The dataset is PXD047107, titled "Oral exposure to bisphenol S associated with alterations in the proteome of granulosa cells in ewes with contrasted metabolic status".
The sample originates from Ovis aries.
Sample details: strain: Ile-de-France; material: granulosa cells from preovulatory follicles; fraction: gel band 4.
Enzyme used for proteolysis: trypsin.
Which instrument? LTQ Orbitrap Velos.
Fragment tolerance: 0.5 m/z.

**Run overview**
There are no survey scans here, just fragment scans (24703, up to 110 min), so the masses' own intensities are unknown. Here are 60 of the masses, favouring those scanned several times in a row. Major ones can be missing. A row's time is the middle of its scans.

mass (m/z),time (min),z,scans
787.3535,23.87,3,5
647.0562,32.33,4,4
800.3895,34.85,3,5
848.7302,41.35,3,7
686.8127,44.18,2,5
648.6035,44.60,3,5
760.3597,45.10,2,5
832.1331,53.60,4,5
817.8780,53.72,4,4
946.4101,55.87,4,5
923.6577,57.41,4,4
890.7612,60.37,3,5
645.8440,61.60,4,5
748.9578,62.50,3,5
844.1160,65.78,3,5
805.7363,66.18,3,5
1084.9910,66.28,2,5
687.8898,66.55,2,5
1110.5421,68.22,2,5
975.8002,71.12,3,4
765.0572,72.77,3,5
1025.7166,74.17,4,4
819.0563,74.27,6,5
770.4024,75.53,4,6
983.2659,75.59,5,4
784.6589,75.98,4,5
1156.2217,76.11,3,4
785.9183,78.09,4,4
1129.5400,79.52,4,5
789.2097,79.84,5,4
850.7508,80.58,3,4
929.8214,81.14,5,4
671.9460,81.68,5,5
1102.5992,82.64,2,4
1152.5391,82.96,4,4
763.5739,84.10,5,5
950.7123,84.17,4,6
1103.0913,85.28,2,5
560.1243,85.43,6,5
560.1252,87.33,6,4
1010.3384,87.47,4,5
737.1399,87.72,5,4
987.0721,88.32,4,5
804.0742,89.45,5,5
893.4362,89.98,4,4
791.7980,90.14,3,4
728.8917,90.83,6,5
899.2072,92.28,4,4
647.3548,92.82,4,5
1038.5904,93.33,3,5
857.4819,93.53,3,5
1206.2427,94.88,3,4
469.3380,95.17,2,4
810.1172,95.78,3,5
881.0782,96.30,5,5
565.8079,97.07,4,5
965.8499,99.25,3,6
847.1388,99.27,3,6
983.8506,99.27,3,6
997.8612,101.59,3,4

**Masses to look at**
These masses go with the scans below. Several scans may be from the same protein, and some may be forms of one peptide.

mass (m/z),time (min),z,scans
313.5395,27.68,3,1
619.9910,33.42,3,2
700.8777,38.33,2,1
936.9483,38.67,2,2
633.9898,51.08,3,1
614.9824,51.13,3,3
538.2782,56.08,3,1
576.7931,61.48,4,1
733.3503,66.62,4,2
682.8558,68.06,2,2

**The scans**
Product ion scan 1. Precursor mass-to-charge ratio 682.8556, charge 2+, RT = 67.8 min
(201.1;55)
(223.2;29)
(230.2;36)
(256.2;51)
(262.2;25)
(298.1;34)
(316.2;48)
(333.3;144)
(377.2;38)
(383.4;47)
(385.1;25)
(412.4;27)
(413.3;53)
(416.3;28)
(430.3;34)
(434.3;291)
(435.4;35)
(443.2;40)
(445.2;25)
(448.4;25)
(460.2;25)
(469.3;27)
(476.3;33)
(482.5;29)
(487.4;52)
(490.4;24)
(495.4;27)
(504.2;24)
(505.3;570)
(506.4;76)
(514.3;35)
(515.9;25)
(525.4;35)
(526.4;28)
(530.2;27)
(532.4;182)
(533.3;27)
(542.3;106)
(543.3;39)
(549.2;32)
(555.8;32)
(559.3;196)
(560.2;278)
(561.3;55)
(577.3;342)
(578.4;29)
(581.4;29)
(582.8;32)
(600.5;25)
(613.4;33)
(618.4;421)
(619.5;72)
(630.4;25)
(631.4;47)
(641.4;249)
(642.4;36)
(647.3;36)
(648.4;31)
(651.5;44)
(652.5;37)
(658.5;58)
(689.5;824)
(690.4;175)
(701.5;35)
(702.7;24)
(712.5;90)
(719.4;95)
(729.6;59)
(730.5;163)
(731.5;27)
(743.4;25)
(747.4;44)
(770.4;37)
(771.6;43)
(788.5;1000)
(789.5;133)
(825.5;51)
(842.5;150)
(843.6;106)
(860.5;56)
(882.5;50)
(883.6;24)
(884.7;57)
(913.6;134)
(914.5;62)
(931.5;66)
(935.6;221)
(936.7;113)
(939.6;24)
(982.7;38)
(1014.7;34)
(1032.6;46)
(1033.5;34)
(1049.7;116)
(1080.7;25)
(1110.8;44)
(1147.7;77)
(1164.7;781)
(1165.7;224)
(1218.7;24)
Fragment ions: 333.3 -> y3, 434.3 -> y4, 505.3 -> y5, 618.4 -> y6, 689.5 -> y7, 788.5 -> y8, 935.6 -> y9, 1049.7 -> y10, 1164.7 -> y11, 201.1 -> b2, 430.3 -> b4, 577.3 -> b5, 747.4 -> b7, 860.5 -> b8, 931.5 -> b9, 1218.7 -> b12, 416.3 -> y4-H2O, 487.4 -> y5-H2O, 298.1 -> b3-H2O, 559.3 -> b5-H2O, 560.2 -> b5-NH3, 730.5 -> b7-NH3, 842.5 -> b8-H2O, 913.6 -> b9-H2O, 1014.7 -> b10-H2O, 719.4 -> a7, 435.4 -> y4 isotope, 506.4 -> y5 isotope, 561.3 -> b5-NH3 isotope, 578.4 -> b5 isotope, 619.5 -> y6 isotope, 690.4 -> y7 isotope, 731.5 -> b7-NH3 isotope, 789.5 -> y8 isotope, 936.7 -> y9 isotope, 1165.7 -> y11 isotope
Peptide call: TVDNFVALATGEK
How sure: confident
Other possibilities: none
Protein: Peptidylprolyl isomerase B (PPIB, A0AC11CM63)

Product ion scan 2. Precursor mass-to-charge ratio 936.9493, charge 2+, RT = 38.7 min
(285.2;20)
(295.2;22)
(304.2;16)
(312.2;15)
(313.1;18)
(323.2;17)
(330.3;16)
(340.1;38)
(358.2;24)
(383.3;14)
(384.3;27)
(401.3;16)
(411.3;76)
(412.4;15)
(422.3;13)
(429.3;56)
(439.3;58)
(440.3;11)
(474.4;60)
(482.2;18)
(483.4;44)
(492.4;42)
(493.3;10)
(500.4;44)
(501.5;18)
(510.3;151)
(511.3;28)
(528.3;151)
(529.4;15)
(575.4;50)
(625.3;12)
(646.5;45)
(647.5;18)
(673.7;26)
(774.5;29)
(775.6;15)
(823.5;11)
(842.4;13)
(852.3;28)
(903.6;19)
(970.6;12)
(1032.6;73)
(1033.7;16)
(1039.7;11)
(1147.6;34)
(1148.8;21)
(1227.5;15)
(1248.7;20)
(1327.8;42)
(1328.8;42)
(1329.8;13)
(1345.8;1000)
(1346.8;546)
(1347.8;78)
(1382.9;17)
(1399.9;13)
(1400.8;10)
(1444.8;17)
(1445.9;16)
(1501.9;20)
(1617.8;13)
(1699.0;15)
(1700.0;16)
Fragment ions: 304.2 -> y2, 474.4 -> y4, 575.4 -> y5, 646.5 -> y6, 774.5 -> y7, 903.6 -> y8, 1032.6 -> y9, 1147.6 -> y10, 1345.8 -> y12, 673.7 -> y12^2+, 852.3 -> y17^2+, 429.3 -> b6, 528.3 -> b7, 1327.8 -> y12-H2O, 411.3 -> b6-H2O, 510.3 -> b7-H2O, 500.4 -> a7, 412.4 -> b6-H2O isotope, 529.4 -> b7 isotope, 647.5 -> y6 isotope, 775.6 -> y7 isotope, 1033.7 -> y9 isotope, 1346.8 -> y12 isotope
Peptide call: VASGGGVPTDEEQATGLER
How sure: confident
Other possibilities: none
Protein: Uncharacterized protein (LOC101110664, A0AC11BVF5)

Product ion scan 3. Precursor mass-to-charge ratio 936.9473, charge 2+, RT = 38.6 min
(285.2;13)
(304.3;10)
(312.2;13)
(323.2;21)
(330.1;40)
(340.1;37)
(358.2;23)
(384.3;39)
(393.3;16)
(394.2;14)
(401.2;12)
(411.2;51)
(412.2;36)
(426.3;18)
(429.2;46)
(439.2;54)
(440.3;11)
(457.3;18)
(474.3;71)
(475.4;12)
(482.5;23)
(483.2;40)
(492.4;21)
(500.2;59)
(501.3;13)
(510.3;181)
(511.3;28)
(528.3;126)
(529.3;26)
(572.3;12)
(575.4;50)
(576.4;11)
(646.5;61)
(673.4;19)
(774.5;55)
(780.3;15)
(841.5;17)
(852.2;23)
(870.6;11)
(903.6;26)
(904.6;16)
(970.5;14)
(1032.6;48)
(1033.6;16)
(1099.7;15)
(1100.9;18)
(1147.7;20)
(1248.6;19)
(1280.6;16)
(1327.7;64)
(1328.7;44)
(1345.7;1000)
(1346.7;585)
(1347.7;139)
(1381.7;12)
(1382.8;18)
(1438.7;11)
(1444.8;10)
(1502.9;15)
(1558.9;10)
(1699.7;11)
The same precursor as scan 2 and at about the same time. The peaks in common include scan 2's y5, y6, y7, y8, y9, y10, y12 and y17^2+.
Fragment ions: 474.3 -> y4, 575.4 -> y5, 646.5 -> y6, 774.5 -> y7, 903.6 -> y8, 1032.6 -> y9, 1147.7 -> y10, 1345.7 -> y12, 852.2 -> y17^2+, 429.2 -> b6, 528.3 -> b7, 1327.7 -> y12-H2O, 411.2 -> b6-H2O, 510.3 -> b7-H2O, 500.2 -> a7, 475.4 -> y4 isotope, 511.3 -> b7-H2O isotope, 529.3 -> b7 isotope, 576.4 -> y5 isotope, 904.6 -> y8 isotope, 1033.6 -> y9 isotope, 1346.7 -> y12 isotope
Peptide call: VASGGGVPTDEEQATGLER
How sure: confident
Other possibilities: none
Protein: Uncharacterized protein (LOC101110664, A0AC11BVF5)

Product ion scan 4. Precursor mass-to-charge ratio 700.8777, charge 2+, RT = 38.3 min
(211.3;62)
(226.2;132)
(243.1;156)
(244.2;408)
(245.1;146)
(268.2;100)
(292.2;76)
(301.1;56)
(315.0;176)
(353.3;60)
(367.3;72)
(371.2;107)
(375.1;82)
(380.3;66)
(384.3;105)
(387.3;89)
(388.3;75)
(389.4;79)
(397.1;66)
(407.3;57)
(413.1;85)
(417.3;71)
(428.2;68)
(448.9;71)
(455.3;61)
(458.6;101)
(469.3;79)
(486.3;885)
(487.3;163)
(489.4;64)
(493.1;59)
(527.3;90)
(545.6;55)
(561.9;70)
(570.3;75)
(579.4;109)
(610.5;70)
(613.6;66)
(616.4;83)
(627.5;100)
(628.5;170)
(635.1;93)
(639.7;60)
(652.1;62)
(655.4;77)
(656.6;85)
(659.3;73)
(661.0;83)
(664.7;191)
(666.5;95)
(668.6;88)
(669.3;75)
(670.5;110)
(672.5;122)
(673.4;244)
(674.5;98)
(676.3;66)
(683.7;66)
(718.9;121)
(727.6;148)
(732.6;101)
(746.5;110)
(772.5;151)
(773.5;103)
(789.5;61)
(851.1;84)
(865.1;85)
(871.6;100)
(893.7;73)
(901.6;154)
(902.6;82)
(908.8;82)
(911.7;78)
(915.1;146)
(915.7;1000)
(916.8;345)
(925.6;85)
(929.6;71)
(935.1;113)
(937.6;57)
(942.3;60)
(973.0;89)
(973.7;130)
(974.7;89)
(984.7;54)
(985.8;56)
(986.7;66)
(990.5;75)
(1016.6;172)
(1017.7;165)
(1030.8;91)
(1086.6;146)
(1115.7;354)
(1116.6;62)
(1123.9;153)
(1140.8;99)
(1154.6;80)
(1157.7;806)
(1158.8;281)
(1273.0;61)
Fragment ions: 244.2 -> y2, 428.2 -> y4, 655.4 -> y6, 915.7 -> y8, 1030.8 -> y9, 243.1 -> b2, 371.2 -> b3, 486.3 -> b4, 746.5 -> b6, 973.7 -> b8, 1086.6 -> b9, 1157.7 -> b10, 353.3 -> b3-H2O, 469.3 -> b4-NH3, 226.2 -> b2-NH3 or y2-H2O, 1140.8 -> y10-H2O or b10-NH3, 487.3 -> b4 isotope, 916.8 -> y8 isotope, 974.7 -> b8 isotope
Peptide call: K[+57.0215]GQDPYNILAPK
How sure: tentative
Other possibilities: [+57.0215]-KGQDPYNILAPK, doubtful
Protein: Uncharacterized protein (LOC101110664, A0AC11BVF5), if the peptide is right

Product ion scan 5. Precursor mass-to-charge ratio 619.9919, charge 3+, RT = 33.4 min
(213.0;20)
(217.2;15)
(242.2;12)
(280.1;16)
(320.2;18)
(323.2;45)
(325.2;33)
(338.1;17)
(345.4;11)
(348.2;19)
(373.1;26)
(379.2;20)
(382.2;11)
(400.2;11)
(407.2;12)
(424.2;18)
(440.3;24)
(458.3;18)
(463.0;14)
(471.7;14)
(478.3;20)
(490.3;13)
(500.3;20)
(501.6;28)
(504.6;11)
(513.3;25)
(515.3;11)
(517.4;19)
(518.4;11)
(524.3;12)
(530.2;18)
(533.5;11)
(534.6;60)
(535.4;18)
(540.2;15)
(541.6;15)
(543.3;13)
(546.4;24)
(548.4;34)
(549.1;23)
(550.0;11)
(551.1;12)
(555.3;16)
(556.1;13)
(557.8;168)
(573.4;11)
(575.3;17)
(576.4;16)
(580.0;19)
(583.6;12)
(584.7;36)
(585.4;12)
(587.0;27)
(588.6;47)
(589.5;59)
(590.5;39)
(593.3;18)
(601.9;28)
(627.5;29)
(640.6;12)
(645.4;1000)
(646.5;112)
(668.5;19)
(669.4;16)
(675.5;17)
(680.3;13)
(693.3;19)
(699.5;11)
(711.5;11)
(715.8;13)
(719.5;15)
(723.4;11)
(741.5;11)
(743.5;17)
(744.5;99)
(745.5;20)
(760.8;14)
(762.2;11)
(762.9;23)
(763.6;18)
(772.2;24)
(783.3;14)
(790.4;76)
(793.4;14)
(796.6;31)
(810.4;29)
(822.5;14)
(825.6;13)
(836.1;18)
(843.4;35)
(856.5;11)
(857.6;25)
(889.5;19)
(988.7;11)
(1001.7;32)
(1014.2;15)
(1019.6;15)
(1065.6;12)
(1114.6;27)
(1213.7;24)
Fragment ions: 548.4 -> y5, 645.4 -> y6, 323.2 -> y6^2+, 744.5 -> y7, 857.6 -> y8, 843.4 -> y16^2+, 546.4 -> b6, 790.4 -> b8, 1114.6 -> b11, 557.8 -> b11^2+, 1213.7 -> b12, 627.5 -> y6-H2O, 646.5 -> y6 isotope, 745.5 -> y7 isotope
Peptide call: ATSGTKEDPNLVPSISNK
How sure: confident
Other possibilities: none
Protein: Uncharacterized protein (LOC101110664, A0AC11BVF5)

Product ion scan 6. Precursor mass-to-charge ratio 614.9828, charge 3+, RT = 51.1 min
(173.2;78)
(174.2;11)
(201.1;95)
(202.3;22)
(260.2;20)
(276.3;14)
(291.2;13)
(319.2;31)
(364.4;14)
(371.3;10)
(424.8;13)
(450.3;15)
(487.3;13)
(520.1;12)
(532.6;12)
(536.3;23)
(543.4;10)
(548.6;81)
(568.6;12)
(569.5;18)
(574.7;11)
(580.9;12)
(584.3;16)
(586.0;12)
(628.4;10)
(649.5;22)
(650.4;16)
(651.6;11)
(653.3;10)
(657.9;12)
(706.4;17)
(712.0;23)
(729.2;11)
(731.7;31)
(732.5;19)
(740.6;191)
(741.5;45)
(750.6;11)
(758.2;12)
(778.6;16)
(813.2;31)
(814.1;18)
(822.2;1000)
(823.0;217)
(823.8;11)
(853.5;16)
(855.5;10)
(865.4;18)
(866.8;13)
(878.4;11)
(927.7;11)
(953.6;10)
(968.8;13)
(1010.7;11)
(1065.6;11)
Fragment ions: 260.2 -> y2, 649.5 -> y5, 712.0 -> y11^2+, 740.6 -> y12^2+, 822.2 -> y13^2+, 548.6 -> y13^3+, 201.1 -> b2, 813.2 -> y13-H2O^2+, 173.2 -> a2
Peptide call: SIYGERFPDENFKLK
How sure: confident
Other possibilities: none
Protein: Peptidylprolyl isomerase B (PPIB, A0AC11CM63)

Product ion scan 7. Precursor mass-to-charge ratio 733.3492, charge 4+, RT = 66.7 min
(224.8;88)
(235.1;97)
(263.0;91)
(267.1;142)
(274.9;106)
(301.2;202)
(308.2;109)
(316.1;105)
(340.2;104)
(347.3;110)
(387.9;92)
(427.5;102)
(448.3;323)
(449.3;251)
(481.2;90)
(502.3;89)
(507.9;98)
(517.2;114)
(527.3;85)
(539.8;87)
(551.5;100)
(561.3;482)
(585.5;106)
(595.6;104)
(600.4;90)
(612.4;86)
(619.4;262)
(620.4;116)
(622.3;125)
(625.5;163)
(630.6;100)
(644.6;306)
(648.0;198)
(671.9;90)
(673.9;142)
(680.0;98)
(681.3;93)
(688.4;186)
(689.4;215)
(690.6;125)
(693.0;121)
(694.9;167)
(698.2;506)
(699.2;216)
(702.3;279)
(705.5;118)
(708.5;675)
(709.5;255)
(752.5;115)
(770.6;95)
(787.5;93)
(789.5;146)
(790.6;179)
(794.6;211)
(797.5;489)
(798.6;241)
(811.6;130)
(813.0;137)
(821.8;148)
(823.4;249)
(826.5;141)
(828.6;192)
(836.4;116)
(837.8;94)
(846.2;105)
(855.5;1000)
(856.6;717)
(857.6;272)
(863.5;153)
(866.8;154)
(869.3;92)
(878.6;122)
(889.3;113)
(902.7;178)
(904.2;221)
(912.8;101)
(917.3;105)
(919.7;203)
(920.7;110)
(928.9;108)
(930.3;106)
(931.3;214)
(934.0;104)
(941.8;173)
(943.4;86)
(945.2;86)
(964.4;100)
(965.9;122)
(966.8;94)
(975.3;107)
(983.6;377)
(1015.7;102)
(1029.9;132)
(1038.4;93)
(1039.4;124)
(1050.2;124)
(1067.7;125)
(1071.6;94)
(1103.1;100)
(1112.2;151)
Fragment ions: 347.3 -> y3, 448.3 -> y4, 561.3 -> y5, 708.5 -> y6, 855.5 -> y7, 983.6 -> y8, 1067.7 -> y20^2+, 301.2 -> b2, 698.2 -> b6, 797.5 -> b7, 902.7 -> b17^2+, 1112.2 -> b21^2+, 340.2 -> b3-H2O, 699.2 -> b6 isotope, 709.5 -> y6 isotope, 798.6 -> b7 isotope
Peptide call: HYGPGWVSM[+15.9949]AN[+0.9840]AGKDTNGSQFFITTVK
How sure: leaning
Other possibilities: HYGPGWVSM[+15.9949]ANAGKDTN[+0.9840]GSQFFITTVK, doubtful
Protein: Peptidylprolyl isomerase B (PPIB, A0AC11CM63)

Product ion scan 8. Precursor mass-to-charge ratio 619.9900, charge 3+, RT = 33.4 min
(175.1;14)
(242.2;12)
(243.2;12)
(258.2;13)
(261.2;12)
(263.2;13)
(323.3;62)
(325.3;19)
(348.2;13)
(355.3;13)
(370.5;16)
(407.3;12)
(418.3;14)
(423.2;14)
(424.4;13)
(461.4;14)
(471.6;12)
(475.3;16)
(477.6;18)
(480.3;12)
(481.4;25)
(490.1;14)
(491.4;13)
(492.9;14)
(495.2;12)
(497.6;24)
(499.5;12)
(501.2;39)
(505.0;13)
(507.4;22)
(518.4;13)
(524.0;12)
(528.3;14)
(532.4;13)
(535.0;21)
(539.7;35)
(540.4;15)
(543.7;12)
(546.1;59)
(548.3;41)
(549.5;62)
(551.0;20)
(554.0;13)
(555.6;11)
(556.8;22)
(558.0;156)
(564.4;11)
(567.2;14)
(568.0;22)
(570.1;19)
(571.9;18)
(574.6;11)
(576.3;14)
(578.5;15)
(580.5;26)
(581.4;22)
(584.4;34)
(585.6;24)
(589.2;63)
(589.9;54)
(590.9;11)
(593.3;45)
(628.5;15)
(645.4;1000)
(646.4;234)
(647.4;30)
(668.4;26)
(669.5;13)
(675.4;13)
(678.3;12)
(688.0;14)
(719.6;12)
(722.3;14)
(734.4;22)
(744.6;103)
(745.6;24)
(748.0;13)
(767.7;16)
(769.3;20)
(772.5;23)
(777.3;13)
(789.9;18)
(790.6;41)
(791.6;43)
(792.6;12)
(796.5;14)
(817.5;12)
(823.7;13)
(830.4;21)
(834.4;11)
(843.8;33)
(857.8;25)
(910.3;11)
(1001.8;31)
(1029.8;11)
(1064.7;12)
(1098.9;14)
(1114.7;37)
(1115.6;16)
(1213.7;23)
Same precursor as scan 5 and at about the same time. The peaks in common include scan 5's b8, b11, b11^2+, b12, y6, y7, y8 and y16^2+.
Fragment ions: 645.4 -> y6, 744.6 -> y7, 857.8 -> y8, 535.0 -> y10^2+, 843.8 -> y16^2+, 790.6 -> b8, 1001.8 -> b10, 1114.7 -> b11, 558.0 -> b11^2+, 1213.7 -> b12, 772.5 -> b8-H2O, 646.4 -> y6 isotope, 745.6 -> y7 isotope, 1115.6 -> b11 isotope
Peptide call: ATSGTKEDPNLVPSISNK
How sure: confident
Other possibilities: none
Protein: Uncharacterized protein (LOC101110664, A0AC11BVF5)

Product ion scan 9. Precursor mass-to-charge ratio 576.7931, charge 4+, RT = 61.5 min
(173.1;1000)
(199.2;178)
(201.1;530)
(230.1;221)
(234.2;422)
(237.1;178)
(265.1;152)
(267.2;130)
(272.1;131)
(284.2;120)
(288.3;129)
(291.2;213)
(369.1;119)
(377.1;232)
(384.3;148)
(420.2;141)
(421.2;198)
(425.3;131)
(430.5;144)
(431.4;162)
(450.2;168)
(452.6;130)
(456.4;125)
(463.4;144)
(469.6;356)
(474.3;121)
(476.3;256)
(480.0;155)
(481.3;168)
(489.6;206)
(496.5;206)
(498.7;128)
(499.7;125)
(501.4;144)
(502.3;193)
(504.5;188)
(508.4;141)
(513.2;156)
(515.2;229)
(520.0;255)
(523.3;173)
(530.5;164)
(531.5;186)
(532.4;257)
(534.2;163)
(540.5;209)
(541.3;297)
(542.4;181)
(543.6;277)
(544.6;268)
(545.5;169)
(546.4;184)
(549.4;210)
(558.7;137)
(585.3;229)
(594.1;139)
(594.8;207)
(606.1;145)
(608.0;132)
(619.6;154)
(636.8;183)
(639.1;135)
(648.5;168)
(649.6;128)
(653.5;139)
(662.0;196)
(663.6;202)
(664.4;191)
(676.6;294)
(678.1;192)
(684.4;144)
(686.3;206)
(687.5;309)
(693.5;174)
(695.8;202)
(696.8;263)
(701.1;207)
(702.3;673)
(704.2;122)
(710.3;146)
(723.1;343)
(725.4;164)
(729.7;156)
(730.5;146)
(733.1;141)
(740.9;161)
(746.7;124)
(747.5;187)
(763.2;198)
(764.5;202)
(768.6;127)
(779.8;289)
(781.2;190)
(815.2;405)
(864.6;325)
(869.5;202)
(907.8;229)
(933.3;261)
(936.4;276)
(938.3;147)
Fragment ions: 234.2 -> y2, 534.2 -> y4, 636.8 -> y11^2+, 687.5 -> y12^2+, 723.1 -> y13^2+, 815.2 -> y15^2+, 864.6 -> y16^2+, 938.3 -> y17^2+, 201.1 -> b2, 747.5 -> b7, 173.1 -> a2, 702.3 -> b14^2+ or y19^3+
Peptide call: TVDNFVALATGEKGFGYK[+57.0215]DSK
How sure: tentative
Other possibilities: TVDNFVALATGEKGFGYKD[+57.0215]SK, doubtful; TVDNFVALATGEKGFGYKDSK[+57.0215], doubtful; TVDNFVALATGEK[+57.0215]GFGYKDSK, doubtful
Protein: Peptidylprolyl isomerase B (PPIB, A0AC11CM63), if the peptide is right

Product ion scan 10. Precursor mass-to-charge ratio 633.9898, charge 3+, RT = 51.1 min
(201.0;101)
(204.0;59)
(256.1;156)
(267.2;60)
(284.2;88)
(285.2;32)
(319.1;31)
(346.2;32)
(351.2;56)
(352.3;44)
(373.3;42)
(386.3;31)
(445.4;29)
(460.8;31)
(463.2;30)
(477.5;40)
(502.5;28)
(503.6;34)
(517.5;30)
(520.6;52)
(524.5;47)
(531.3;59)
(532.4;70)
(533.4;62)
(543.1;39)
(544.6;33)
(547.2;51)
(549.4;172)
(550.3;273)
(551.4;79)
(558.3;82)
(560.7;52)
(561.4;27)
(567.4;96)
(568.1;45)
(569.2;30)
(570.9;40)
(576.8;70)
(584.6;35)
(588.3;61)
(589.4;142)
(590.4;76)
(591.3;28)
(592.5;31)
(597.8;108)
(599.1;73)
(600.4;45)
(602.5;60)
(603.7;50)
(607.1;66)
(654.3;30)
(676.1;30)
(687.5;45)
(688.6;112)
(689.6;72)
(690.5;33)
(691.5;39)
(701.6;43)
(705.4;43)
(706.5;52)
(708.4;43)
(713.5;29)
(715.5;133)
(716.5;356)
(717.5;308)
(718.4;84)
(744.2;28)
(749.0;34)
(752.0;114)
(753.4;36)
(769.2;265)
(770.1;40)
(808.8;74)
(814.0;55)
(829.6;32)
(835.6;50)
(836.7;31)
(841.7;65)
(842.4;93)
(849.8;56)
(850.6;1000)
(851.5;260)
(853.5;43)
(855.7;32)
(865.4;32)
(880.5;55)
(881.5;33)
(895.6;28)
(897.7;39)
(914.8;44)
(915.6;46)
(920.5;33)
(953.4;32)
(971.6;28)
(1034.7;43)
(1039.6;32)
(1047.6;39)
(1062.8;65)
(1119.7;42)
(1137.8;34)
Compared with scan 6, this peptide measures about 57.02 Da heavier. Recurring here: scan 6's b2. Moved by the same mass, divided by the ion's charge: that scan's y12^2+ to 769.2, y13^2+ to 850.6, y13^3+ to 567.4.
Fragment ions: 445.4 -> y3, 592.5 -> y4, 835.6 -> y6, 769.2 -> y12^2+, 850.6 -> y13^2+, 567.4 -> y13^3+, 201.0 -> b2, 550.3 -> b5, 853.5 -> b7, 597.8 -> y9^2+ or b10^2+, 551.4 -> b5 isotope, 836.7 -> y6 isotope
Peptide call: SIYGERFPDENFK[+57.0215]LK
How sure: tentative
Other possibilities: SIYGERFPDENFKLK[+57.0215], doubtful
Protein: Peptidylprolyl isomerase B (PPIB, A0AC11CM63), if the peptide is right

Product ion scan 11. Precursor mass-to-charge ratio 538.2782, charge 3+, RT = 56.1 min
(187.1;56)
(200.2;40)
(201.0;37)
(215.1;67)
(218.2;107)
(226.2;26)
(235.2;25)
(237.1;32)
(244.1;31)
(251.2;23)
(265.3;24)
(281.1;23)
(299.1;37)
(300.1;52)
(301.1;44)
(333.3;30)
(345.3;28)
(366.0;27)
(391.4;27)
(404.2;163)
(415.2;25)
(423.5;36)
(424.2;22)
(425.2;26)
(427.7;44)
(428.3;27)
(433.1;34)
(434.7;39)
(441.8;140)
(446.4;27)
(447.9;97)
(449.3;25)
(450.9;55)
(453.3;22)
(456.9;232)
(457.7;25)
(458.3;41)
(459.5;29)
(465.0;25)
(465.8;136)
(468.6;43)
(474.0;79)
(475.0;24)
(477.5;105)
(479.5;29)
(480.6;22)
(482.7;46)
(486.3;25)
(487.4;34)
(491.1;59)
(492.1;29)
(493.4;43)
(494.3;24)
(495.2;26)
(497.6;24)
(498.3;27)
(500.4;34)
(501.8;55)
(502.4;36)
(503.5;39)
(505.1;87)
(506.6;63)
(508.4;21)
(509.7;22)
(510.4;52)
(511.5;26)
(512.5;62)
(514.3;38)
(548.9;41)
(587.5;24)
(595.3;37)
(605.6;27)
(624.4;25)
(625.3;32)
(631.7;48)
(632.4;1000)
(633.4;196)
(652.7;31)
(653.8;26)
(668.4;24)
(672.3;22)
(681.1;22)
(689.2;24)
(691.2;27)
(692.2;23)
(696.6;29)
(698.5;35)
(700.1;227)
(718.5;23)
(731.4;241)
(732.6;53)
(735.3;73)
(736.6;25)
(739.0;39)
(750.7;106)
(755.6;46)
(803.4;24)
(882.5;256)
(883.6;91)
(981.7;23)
Fragment ions: 218.2 -> y2, 404.2 -> y4, 632.4 -> y6, 731.4 -> y7, 700.1 -> y12^2+, 750.7 -> y13^2+, 215.1 -> b2, 458.3 -> b4, 735.3 -> b6, 882.5 -> b7, 441.8 -> b7^2+, 187.1 -> a2, 633.4 -> y6 isotope, 732.6 -> y7 isotope, 883.6 -> b7 isotope
Peptide call: LTDKYNFVDIADAK
How sure: confident
Other possibilities: none
Protein: Cytochrome c oxidase assembly factor 1 (COA1, A0AC11EDD2)

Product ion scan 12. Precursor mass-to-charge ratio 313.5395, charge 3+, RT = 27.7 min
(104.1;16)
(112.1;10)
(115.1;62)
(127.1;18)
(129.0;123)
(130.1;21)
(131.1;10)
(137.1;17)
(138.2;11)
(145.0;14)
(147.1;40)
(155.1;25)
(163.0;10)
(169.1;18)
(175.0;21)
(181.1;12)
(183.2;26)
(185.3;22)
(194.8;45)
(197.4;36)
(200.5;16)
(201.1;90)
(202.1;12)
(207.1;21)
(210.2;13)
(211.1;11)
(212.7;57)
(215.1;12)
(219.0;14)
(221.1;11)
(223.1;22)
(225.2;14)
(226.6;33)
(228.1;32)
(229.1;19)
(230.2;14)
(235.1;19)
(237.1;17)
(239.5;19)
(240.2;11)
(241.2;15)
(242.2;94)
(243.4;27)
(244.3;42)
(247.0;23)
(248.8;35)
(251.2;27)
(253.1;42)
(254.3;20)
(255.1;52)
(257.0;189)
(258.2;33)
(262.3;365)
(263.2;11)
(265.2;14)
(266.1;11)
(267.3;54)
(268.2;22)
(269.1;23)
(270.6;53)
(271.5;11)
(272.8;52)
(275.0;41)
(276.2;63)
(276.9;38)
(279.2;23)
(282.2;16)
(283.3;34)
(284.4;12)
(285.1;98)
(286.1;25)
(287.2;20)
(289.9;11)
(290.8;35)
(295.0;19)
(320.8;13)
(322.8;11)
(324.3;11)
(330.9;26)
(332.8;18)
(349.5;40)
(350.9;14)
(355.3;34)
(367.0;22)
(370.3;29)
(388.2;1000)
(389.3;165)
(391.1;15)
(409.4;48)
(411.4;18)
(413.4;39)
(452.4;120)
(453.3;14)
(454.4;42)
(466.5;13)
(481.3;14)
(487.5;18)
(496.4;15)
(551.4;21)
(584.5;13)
Fragment ions: 147.1 -> y1, 388.2 -> y4, 242.2 -> b2, 355.3 -> b3, 452.4 -> b4, 551.4 -> b5, 129.0 -> y1-H2O, 389.3 -> y4 isotope, 453.3 -> b4 isotope
Peptide call: LKIPVSGPK
How sure: confident
Other possibilities: none
Protein: Cytochrome c oxidase assembly factor 1 (COA1, A0AC11EDD2)

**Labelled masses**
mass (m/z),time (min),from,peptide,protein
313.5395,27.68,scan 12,LKIPVSGPK,COA1
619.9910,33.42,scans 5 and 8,ATSGTKEDPNLVPSISNK,Uncharacterized protein (A0AC11BVF5)
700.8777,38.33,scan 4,K[+57.0215]GQDPYNILAPK (only a guess),"Uncharacterized protein (A0AC11BVF5), if the peptide is right"
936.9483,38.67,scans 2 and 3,VASGGGVPTDEEQATGLER,Uncharacterized protein (A0AC11BVF5)
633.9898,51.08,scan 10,SIYGERFPDENFK[+57.0215]LK (uncertain),"PPIB, if the peptide is right"
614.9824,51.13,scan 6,SIYGERFPDENFKLK,PPIB
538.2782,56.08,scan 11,LTDKYNFVDIADAK,COA1
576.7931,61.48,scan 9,TVDNFVALATGEKGFGYK[+57.0215]DSK (only a guess),"PPIB, if the peptide is right"
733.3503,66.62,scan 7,HYGPGWVSM[+15.9949]AN[+0.9840]AGKDTNGSQFFITTVK (site uncertain),PPIB
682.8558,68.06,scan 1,TVDNFVALATGEK,PPIB

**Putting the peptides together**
- Scans 1, 6 and 7: 3 peptides of Peptidylprolyl isomerase B (PPIB, A0AC11CM63). These scans cover residues 72-84 and 117-158 of its 216 residues. Scans 9 and 10 may belong here too.
- Scans 2, 3, 5 and 8: 2 peptides of Uncharacterized protein (LOC101110664, A0AC11BVF5). These scans cover residues 88-106 and 126-143 of its 186 residues. Scan 4 may belong here too.
- Scans 11 and 12: 2 peptides of Cytochrome c oxidase assembly factor 1 (COA1, A0AC11EDD2). These scans cover residues 132-154 of its 202 residues.